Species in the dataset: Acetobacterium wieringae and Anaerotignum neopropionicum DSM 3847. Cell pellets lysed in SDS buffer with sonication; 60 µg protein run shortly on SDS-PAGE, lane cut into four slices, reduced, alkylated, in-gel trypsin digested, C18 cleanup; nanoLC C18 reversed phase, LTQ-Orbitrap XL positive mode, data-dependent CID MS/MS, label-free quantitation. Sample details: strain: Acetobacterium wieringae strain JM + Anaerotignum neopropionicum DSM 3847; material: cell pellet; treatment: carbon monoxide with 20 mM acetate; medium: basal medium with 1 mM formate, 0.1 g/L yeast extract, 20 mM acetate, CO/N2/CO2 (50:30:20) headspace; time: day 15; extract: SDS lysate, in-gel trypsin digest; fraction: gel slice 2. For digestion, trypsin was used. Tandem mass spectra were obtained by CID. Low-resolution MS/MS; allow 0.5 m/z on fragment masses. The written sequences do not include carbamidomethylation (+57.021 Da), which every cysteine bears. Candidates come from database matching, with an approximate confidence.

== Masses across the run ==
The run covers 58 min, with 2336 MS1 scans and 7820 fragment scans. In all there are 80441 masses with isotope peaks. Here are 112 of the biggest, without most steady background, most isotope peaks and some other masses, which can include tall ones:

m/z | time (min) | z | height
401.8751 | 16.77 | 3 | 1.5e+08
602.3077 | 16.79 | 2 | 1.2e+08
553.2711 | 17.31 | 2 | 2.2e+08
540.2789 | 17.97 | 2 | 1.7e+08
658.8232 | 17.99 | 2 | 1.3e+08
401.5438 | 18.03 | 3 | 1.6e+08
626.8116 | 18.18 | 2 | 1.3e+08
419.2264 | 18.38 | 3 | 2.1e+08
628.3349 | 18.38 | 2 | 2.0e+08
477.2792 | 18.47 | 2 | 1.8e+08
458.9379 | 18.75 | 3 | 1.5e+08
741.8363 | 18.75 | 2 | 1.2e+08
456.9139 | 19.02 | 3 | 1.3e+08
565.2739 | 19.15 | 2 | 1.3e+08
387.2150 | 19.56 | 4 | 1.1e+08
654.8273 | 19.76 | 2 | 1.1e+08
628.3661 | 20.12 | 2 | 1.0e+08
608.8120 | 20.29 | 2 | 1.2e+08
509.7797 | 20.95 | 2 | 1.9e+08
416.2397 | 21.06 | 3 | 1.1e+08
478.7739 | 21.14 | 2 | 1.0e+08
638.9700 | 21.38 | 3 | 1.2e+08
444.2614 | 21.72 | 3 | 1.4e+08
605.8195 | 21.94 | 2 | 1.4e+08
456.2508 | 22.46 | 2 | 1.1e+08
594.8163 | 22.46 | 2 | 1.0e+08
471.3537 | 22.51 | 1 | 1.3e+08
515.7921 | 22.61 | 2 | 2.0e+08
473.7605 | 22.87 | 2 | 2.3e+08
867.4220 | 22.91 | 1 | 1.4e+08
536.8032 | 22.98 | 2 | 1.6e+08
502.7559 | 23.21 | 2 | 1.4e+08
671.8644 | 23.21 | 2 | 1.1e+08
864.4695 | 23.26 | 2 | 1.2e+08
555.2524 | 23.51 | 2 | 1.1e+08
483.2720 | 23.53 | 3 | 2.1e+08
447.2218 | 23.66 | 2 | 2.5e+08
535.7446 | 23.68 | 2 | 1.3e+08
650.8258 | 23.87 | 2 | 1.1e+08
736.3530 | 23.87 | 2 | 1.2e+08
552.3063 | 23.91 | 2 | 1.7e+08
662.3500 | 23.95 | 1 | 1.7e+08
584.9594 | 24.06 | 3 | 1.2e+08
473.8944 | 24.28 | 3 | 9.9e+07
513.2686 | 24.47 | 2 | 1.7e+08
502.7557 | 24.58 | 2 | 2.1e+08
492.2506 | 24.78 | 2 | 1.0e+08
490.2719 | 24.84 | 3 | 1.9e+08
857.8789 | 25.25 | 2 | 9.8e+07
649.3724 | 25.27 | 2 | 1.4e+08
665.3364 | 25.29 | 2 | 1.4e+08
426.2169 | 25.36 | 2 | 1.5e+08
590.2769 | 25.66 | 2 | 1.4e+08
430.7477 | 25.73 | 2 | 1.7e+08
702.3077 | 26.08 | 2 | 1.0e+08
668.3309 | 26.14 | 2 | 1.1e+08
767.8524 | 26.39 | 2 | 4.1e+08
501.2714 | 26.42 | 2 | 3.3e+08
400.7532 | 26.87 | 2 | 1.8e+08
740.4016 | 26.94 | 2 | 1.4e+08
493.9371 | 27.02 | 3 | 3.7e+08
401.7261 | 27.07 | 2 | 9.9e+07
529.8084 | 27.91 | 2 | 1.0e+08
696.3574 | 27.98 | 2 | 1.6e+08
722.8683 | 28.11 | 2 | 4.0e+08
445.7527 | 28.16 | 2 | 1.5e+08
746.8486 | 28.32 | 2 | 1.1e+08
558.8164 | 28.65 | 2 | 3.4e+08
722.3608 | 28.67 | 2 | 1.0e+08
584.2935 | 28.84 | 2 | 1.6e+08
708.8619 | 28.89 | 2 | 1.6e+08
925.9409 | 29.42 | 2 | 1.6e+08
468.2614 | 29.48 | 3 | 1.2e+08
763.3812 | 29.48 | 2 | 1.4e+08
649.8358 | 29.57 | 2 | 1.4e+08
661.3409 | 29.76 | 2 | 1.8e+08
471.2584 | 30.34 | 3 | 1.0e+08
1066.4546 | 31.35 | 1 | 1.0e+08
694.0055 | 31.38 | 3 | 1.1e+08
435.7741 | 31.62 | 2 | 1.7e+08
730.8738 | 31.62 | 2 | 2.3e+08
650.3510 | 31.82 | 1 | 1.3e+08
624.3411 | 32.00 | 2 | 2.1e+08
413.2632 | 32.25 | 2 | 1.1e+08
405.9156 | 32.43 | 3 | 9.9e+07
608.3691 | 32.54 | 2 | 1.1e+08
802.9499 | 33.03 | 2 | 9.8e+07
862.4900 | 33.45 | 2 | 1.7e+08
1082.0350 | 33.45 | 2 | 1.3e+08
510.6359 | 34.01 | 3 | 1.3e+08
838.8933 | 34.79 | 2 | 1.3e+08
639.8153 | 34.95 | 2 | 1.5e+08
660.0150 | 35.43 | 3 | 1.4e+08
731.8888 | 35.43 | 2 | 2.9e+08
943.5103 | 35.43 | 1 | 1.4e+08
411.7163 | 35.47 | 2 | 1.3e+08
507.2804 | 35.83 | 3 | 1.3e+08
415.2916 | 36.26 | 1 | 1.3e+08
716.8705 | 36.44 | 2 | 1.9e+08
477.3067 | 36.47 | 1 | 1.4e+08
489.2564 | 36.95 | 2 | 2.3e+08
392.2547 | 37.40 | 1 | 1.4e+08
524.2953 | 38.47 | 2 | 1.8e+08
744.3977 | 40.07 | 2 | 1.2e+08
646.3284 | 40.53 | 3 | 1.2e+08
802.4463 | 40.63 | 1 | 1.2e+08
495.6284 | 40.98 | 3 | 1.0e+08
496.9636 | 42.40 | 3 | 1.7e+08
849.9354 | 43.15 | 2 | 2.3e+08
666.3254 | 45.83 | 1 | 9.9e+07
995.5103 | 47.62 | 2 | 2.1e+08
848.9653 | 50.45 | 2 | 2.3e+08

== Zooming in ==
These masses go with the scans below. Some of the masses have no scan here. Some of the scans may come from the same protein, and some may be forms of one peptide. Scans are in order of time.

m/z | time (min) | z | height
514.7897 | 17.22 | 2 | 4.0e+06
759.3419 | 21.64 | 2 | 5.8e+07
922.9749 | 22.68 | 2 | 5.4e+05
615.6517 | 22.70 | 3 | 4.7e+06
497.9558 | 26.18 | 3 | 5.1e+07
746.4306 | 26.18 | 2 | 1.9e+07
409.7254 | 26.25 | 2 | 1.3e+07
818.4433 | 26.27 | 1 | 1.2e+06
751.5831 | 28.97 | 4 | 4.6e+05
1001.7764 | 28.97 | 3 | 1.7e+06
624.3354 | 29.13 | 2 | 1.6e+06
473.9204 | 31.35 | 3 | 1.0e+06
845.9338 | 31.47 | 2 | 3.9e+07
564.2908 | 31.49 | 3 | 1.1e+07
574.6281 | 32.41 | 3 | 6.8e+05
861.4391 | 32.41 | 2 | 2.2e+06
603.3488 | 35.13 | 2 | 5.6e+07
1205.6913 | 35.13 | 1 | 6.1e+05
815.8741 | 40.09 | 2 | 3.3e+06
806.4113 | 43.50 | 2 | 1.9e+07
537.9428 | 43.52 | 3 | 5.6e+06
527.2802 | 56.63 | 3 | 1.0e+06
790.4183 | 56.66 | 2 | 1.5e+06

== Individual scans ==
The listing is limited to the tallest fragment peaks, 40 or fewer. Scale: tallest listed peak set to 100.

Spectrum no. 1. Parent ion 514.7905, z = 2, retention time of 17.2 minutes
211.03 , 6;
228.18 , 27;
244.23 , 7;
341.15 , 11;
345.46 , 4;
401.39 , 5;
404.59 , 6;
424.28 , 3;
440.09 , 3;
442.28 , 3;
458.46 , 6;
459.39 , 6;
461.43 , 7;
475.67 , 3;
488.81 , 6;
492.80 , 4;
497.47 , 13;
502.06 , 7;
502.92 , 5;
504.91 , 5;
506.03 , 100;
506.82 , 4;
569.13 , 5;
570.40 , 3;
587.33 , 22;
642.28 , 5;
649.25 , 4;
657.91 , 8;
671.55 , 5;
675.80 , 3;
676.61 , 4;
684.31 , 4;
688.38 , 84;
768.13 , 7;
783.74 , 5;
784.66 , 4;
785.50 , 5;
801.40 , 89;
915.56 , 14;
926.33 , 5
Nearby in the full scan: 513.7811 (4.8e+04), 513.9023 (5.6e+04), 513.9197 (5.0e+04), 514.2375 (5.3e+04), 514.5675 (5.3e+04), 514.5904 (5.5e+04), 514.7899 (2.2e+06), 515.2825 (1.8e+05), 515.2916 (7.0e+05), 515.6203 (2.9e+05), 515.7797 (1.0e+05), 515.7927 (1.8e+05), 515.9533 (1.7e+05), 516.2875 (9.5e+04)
Call: INITQNTPK, 99%
Interpreted peaks:
* 244.23 = y2
* 459.39 = y4
* 587.33 = y5
* 688.38 = y6
* 801.40 = y7
* 401.39 = y7^2
* 915.56 = y8
* 458.46 = y8^2
* 228.18 = b2
* 341.15 = b3
* 570.40 = b5
* 684.31 = b6
* 785.50 = b7
* 424.28 = b4-18
* 506.03 = p-18^2

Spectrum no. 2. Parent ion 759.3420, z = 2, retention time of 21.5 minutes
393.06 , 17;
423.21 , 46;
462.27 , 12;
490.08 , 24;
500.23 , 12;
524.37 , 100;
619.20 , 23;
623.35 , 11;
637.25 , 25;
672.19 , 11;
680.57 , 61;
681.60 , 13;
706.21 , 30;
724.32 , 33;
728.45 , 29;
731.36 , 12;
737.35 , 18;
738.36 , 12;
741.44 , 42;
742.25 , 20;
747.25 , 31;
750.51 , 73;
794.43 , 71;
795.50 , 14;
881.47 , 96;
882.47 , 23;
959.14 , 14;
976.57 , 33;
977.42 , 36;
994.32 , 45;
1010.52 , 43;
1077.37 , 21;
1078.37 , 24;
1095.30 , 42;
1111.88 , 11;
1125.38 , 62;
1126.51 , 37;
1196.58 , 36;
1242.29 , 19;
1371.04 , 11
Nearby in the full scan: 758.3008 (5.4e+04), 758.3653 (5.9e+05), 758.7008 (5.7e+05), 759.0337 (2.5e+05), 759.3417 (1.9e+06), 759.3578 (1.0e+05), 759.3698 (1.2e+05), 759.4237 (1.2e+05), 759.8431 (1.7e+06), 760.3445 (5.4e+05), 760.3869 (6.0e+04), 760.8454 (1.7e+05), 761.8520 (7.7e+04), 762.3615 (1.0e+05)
Call: GTYADESGNVTFEK, 99%
Interpreted peaks:
* 423.21 = y3
* 524.37 = y4
* 623.35 = y5
* 737.35 = y6
* 794.43 = y7
* 881.47 = y8
* 1010.52 = y9
* 1125.38 = y10
* 1196.58 = y11
* 680.57 = y12^2
* 393.06 = b4
* 637.25 = b6
* 724.32 = b7
* 994.32 = b10
* 490.08 = b5-18
* 619.20 = b6-18
* 706.21 = b7-18
* 977.42 = b10-17
* 1077.37 = b11-18
* 1078.37 = b11-17
* 750.51 = p-18^2
* 795.50 = y7 iso1
* 882.47 = y8 iso1
* 1126.51 = y10 iso1

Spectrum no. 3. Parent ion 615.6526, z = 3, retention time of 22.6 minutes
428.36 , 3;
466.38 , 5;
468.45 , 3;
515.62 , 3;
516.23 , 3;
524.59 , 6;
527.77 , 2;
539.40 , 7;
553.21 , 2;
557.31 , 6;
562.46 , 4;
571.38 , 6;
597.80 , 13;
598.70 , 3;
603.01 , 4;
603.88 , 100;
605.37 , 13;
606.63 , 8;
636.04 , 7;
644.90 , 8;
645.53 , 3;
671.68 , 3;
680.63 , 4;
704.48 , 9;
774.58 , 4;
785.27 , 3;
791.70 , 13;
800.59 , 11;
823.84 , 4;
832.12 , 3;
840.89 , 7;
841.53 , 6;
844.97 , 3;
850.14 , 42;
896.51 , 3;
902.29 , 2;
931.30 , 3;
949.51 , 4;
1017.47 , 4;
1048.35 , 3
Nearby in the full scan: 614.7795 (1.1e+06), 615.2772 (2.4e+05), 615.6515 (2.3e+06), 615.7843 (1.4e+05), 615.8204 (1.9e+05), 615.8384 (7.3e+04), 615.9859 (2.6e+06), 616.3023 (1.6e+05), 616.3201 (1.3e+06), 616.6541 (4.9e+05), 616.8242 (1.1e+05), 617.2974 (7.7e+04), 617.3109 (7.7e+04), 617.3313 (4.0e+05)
Call: EKEVAPLEGTSVCQAVK, 99%
Interpreted peaks:
* 605.37 = y5
* 704.48 = y6
* 949.51 = y9
* 644.90 = y12^2
* 680.63 = y13^2
* 557.31 = b5
* 896.51 = b8
* 571.38 = b11^2
* 800.59 = b15^2
* 850.14 = b16^2

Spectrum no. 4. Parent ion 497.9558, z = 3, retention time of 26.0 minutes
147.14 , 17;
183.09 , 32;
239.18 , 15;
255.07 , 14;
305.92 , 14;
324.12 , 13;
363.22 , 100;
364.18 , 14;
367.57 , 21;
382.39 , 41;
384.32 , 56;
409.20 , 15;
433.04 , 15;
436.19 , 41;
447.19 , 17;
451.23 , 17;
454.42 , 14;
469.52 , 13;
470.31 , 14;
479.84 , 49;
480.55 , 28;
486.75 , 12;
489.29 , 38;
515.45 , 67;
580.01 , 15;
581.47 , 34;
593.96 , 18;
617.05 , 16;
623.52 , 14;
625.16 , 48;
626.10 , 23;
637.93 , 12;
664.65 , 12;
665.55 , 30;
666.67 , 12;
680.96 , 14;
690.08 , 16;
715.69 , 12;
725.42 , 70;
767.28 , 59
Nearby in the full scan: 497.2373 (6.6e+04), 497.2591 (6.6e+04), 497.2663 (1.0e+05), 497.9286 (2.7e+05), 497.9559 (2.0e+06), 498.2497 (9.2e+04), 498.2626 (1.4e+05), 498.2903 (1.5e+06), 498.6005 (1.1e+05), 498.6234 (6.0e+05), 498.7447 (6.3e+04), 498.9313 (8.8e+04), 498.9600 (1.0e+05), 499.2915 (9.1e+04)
Call: RPEVVGEPLPLSAK, 99%
Interpreted peaks:
* 147.14 = y1
* 515.45 = y5
* 725.42 = y7
* 363.22 = y7^2
* 581.47 = b5
* 767.28 = b7
* 384.32 = b7^2
* 433.04 = b8^2
* 489.29 = b9^2
* 637.93 = b12^2

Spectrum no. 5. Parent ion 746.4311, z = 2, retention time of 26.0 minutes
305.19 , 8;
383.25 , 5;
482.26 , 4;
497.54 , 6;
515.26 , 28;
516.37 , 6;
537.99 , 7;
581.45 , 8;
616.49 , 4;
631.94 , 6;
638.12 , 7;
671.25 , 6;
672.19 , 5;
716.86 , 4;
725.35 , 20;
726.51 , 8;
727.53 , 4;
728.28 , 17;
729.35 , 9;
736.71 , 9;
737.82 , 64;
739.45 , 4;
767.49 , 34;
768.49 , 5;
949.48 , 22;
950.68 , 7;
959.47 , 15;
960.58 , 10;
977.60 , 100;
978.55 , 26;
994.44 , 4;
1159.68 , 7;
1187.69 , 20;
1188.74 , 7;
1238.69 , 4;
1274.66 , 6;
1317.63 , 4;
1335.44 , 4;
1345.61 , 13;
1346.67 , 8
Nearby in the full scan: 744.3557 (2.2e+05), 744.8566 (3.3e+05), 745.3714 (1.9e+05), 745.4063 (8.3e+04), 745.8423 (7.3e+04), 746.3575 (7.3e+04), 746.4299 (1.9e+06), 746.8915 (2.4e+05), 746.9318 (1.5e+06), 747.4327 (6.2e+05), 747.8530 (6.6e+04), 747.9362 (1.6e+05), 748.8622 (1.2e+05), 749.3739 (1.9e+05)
Same neutral mass as scan 4, in a different charge state and at about the same time. Recurring here: scan 4's b5, b7, y5 and y7.
Call: RPEVVGEPLPLSAK, 99%
Interpreted peaks:
* 305.19 = y3
* 515.26 = y5
* 725.35 = y7
* 1238.69 = y12
* 383.25 = b3
* 482.26 = b4
* 581.45 = b5
* 767.49 = b7
* 977.60 = b9
* 1187.69 = b11
* 1274.66 = b12
* 1345.61 = b13
* 959.47 = b9-18
* 739.45 = a7
* 949.48 = a9
* 1159.68 = a11
* 737.82 = p-18^2
* 516.37 = y5 iso1
* 726.51 = y7 iso1
* 768.49 = b7 iso1
* 978.55 = b9 iso1
* 1188.74 = b11 iso1
* 1346.67 = b13 iso1

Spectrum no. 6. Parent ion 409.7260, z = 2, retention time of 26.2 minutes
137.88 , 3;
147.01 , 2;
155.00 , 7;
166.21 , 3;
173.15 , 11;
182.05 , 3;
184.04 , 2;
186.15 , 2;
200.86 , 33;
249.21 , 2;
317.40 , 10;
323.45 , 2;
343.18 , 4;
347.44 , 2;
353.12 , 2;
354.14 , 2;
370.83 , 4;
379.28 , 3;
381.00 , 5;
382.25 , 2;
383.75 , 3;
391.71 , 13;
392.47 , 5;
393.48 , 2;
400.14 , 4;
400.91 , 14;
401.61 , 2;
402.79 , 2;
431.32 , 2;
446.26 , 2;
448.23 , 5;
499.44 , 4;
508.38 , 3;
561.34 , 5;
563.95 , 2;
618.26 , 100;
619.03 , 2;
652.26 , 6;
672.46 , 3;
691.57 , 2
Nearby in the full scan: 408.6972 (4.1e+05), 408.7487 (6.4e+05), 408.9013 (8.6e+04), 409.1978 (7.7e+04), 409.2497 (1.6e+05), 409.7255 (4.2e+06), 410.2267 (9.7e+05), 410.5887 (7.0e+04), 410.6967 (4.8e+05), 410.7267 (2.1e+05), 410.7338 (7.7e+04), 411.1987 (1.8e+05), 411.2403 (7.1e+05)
Call: AEGLMGLK, 99%
Interpreted peaks:
* 147.01 = y1
* 317.40 = y3
* 448.23 = y4
* 561.34 = y5
* 618.26 = y6
* 200.86 = b2
* 672.46 = b7
* 353.12 = b4-18
* 173.15 = a2
* 343.18 = a4
* 400.91 = p-18^2

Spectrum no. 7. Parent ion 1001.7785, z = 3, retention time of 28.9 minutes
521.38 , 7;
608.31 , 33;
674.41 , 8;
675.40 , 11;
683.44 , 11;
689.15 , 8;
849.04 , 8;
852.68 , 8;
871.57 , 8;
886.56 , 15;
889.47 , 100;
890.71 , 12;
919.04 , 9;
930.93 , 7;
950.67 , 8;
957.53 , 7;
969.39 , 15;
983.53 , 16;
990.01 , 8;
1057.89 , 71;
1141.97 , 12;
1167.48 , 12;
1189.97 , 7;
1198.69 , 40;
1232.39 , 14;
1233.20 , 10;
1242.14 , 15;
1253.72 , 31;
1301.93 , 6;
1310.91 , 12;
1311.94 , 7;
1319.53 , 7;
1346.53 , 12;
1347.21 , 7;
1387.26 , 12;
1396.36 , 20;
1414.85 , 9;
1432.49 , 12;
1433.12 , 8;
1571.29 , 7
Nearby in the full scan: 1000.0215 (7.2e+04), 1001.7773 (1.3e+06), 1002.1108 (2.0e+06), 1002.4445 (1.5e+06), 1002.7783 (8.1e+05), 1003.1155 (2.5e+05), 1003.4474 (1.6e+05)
Call: IVVADPEDHQQSLDCEYDPALSGECR, 99%
Interpreted peaks:
* 521.38 = y4
* 608.31 = y5
* 889.47 = y8
* 1167.48 = y10
* 886.56 = y15^2
* 950.67 = y16^2
* 1253.72 = y21^2
* 1310.91 = y22^2
* 1346.53 = y23^2
* 1396.36 = y24^2
* 1232.39 = b11
* 1319.53 = b12
* 1432.49 = b13
* 919.04 = b16^2
* 1057.89 = b18^2
* 1141.97 = b20^2
* 1198.69 = b21^2
* 1242.14 = b22^2
* 1387.26 = y24-18^2
* 1414.85 = b13-18 or b25^2
* 1233.20 = b11 iso1

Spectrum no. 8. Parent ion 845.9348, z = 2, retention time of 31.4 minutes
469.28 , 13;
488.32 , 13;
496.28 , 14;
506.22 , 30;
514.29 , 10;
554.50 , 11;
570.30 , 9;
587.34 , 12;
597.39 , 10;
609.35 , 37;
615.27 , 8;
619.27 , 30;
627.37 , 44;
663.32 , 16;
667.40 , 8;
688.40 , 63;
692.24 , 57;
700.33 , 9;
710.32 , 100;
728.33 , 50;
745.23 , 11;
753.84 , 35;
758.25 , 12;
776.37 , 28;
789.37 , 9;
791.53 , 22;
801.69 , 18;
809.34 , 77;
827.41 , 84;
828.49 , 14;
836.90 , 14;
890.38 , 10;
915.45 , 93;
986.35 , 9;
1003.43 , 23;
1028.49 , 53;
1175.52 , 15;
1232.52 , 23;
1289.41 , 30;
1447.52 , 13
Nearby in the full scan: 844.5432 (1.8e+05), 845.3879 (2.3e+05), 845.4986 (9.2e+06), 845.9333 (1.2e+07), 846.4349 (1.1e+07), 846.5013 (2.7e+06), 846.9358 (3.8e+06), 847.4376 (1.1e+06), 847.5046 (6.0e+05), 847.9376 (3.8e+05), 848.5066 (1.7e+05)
Against scan 1, this peptide measures about 662.29 Da heavier. The peaks in common include that scan's y5, y6 and y8. Shifted by that mass, divided by the ion's charge: scan 1's b2 to 890.38 (b9 here), b3 to 1003.43 (b10 here), b7 to 1447.52 (b14 here), y8^2 to 789.37 (y15^2 here).
Call: IAGCGGFINITQNTPK, 99%
Interpreted peaks:
* 587.34 = y5
* 688.40 = y6
* 915.45 = y8
* 1028.49 = y9
* 1175.52 = y10
* 1289.41 = y12
* 753.84 = y14^2
* 789.37 = y15^2
* 663.32 = b7
* 776.37 = b8
* 890.38 = b9
* 1003.43 = b10
* 1447.52 = b14
* 570.30 = y5-17
* 758.25 = b8-18
* 986.35 = b10-17
* 1232.52 = y11 or b12
* 836.90 = p-18^2

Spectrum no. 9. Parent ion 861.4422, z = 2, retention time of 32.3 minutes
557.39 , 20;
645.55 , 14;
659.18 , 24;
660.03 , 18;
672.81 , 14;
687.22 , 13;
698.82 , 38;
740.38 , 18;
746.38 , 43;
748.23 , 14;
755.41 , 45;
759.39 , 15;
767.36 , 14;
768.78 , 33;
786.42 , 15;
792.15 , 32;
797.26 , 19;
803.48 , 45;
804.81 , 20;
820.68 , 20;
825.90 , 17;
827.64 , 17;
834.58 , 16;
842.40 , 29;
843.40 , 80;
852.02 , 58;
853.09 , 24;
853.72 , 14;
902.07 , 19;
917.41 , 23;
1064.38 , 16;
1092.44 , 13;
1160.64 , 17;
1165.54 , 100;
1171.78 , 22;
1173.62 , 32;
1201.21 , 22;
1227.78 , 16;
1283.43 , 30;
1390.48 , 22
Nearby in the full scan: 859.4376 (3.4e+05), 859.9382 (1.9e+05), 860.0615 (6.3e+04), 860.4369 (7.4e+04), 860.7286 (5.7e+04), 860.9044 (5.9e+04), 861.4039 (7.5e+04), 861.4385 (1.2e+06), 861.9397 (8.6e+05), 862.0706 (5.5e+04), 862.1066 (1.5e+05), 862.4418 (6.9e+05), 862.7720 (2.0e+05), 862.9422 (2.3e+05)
Call: SVEQITFNGDVSLANK, 90%
Interpreted peaks:
* 746.38 = y7
* 803.48 = y8
* 917.41 = y9
* 1064.38 = y10
* 1165.54 = y11
* 768.78 = y14^2
* 557.39 = b5
* 1390.48 = b13
* 786.42 = y8-17
* 852.02 = p-18^2

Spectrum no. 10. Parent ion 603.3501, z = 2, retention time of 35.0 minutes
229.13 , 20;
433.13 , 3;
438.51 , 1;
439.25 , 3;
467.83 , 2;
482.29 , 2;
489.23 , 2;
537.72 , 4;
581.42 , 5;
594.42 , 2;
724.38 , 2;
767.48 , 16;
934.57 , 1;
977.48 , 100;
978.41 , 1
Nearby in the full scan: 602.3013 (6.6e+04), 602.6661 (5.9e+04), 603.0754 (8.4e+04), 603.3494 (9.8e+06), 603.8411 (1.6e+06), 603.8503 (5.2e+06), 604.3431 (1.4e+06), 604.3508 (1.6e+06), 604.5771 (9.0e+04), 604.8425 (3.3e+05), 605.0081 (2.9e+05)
Against scan 4, this peptide measures about 286.16 Da lighter. The peaks in common include that scan's b5 and b7. Shifted by that mass: scan 4's y5 to 229.13 (y2 here), y7 to 439.25 (y4 here).
Call: RPEVVGEPLPL, 99%
Interpreted peaks:
* 229.13 = y2
* 439.25 = y4
* 724.38 = y7
* 482.29 = b4
* 581.42 = b5
* 767.48 = b7
* 977.48 = b9
* 537.72 = b10^2
* 934.57 = y9-18
* 594.42 = p-18^2
* 978.41 = b9 iso1

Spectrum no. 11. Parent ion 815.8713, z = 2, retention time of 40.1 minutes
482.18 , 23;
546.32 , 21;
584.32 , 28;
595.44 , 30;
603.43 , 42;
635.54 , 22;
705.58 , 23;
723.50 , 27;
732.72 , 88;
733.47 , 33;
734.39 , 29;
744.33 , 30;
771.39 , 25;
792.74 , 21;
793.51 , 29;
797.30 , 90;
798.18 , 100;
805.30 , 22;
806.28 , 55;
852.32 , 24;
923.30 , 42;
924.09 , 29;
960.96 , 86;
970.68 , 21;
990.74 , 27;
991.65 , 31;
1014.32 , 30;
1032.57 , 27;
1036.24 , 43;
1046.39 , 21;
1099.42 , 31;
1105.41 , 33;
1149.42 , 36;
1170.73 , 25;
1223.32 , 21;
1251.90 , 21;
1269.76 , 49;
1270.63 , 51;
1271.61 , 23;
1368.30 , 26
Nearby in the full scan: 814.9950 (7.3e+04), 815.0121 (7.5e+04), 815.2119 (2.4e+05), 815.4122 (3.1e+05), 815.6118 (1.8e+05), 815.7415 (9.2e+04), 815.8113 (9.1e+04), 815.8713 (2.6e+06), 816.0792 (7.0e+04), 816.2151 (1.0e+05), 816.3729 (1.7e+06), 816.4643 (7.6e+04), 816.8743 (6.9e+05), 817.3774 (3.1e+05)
Call: FGASYNPDALIDQGY, 70%
Interpreted peaks:
* 482.18 = y4
* 595.44 = y5
* 991.65 = y9
* 1105.41 = y10
* 852.32 = b8
* 923.30 = b9
* 1036.24 = b10
* 1149.42 = b11

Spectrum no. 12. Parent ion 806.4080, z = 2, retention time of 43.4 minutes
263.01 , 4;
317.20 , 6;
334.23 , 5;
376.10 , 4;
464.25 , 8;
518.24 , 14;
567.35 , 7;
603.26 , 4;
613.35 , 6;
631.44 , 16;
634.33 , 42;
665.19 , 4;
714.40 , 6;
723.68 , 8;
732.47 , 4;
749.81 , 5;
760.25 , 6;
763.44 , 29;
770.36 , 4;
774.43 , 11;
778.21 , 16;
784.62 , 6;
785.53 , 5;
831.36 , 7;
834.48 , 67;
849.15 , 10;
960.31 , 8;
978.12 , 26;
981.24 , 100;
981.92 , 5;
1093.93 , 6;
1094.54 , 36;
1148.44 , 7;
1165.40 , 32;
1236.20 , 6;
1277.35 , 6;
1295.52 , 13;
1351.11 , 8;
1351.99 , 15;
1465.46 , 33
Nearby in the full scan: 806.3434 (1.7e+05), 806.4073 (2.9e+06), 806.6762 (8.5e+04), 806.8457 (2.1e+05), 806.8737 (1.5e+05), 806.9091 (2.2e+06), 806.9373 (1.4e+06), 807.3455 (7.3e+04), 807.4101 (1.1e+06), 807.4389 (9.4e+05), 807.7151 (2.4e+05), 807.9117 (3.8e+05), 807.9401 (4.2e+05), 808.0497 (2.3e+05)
Call: LM[Oxidation]DAALFAEGLM[Oxidation]GLK, 99%
Interpreted peaks:
* 317.20 = y3
* 464.25 = y4
* 634.33 = y6
* 763.44 = y7
* 834.48 = y8
* 981.24 = y9
* 1094.54 = y10
* 1165.40 = y11
* 749.81 = y14^2
* 376.10 = b3
* 518.24 = b5
* 631.44 = b6
* 778.21 = b7
* 849.15 = b8
* 978.12 = b9
* 1148.44 = b11
* 1295.52 = b12
* 1465.46 = b14
* 613.35 = b6-18
* 760.25 = b7-18
* 831.36 = b8-18
* 960.31 = b9-18
* 1277.35 = b12-18
* 603.26 = a6

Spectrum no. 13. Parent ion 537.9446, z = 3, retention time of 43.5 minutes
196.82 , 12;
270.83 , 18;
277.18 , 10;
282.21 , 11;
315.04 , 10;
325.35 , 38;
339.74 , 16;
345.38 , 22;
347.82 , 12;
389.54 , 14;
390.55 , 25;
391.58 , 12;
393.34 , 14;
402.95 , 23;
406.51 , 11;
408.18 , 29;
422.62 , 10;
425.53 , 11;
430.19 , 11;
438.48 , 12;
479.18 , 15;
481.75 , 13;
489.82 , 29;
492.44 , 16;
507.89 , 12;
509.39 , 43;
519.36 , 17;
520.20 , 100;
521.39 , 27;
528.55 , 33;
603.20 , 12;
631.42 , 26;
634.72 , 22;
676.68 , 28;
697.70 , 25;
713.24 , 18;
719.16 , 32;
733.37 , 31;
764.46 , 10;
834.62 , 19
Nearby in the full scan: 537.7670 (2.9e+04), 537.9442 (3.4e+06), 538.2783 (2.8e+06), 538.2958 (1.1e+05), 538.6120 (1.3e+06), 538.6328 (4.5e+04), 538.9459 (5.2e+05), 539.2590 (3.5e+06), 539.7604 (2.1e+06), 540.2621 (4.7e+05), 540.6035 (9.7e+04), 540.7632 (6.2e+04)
Call: LM[Oxidation]DAALFAEGLM[Oxidation]GLK, 90%
Interpreted peaks:
* 834.62 = y8
* 676.68 = y13^2
* 631.42 = b6
* 425.53 = b8^2
* 489.82 = b9^2
* 733.37 = b14^2
* 509.39 = b10-18^2

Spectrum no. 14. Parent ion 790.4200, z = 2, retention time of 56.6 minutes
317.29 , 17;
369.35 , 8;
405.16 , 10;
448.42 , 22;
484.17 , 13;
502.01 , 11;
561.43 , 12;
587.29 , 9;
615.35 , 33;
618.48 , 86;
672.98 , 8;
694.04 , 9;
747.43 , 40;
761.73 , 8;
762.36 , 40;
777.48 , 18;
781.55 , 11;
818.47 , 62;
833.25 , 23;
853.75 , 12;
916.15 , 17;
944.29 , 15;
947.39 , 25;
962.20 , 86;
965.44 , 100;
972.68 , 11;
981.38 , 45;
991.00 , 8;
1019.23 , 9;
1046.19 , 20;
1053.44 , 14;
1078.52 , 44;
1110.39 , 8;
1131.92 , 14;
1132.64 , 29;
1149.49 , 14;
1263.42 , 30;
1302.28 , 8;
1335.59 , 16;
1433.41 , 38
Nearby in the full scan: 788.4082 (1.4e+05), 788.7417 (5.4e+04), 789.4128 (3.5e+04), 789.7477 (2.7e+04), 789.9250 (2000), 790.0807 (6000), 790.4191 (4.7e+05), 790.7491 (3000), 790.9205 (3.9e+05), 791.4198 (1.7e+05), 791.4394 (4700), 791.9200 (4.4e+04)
Compared with scan 12, the neutral mass is about 31.98 Da lighter. Recurring here: scan 12's y3. Shifted by that mass: scan 12's b12 to 1263.42, b14 to 1433.41.
Call: LMDAALFAEGLMGLK, 99%
Interpreted peaks:
* 317.29 = y3
* 448.42 = y4
* 561.43 = y5
* 618.48 = y6
* 747.43 = y7
* 818.47 = y8
* 965.44 = y9
* 1078.52 = y10
* 1149.49 = y11
* 1335.59 = y13
* 502.01 = b5
* 615.35 = b6
* 762.36 = b7
* 833.25 = b8
* 962.20 = b9
* 1019.23 = b10
* 1263.42 = b12
* 1433.41 = b14
* 947.39 = y9-18
* 484.17 = b5-18
* 944.29 = b9-18
* 587.29 = a6
* 1132.64 = b11 or y11-17
* 781.55 = p-18^2

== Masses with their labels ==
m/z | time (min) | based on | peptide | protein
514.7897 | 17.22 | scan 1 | INITQNTPK | ydiF
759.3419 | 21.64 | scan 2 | GTYADESGNVTFEK | ydiF
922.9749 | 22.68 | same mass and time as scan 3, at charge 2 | EKEVAPLEGTSVCQAVK | ydiF
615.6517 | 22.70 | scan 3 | EKEVAPLEGTSVCQAVK | ydiF
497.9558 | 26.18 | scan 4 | RPEVVGEPLPLSAK | ydiF
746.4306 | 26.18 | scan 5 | RPEVVGEPLPLSAK | ydiF
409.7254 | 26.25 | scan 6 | AEGLMGLK | ydiF
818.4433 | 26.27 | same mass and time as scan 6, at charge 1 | AEGLMGLK | ydiF
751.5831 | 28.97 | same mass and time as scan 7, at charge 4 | IVVADPEDHQQSLDCEYDPALSGECR | ydiF
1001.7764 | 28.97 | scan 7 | IVVADPEDHQQSLDCEYDPALSGECR | ydiF
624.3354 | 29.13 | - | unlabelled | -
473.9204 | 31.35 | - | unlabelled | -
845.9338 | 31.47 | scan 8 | IAGCGGFINITQNTPK | ydiF
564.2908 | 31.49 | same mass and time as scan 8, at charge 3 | IAGCGGFINITQNTPK | ydiF
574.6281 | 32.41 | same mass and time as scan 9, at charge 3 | SVEQITFNGDVSLANK | ydiF
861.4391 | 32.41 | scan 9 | SVEQITFNGDVSLANK | ydiF
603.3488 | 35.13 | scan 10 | RPEVVGEPLPL | ydiF
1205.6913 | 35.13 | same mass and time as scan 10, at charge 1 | RPEVVGEPLPL | ydiF
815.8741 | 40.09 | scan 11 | FGASYNPDALIDQGY (uncertain) | ydiF, if the peptide is right
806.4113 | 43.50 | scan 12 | LM[Oxidation]DAALFAEGLM[Oxidation]GLK | ydiF
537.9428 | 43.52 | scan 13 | LM[Oxidation]DAALFAEGLM[Oxidation]GLK | ydiF
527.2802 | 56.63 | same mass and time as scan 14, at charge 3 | LMDAALFAEGLMGLK | ydiF
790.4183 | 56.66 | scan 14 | LMDAALFAEGLMGLK | ydiF

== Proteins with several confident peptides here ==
- Scans 1, 2, 3, 4, 5, 6, 7, 8, 9, 10, 12, 13 and 14: 10 peptides of Acetate CoA-transferase YdiF (ydiF, A0A136WE04, Anaerotignum neopropionicum). These scans cover residues 178-206, 240-279, 387-402, 437-452 and 506-520 of its 524 residues. Scan 11 may belong here too.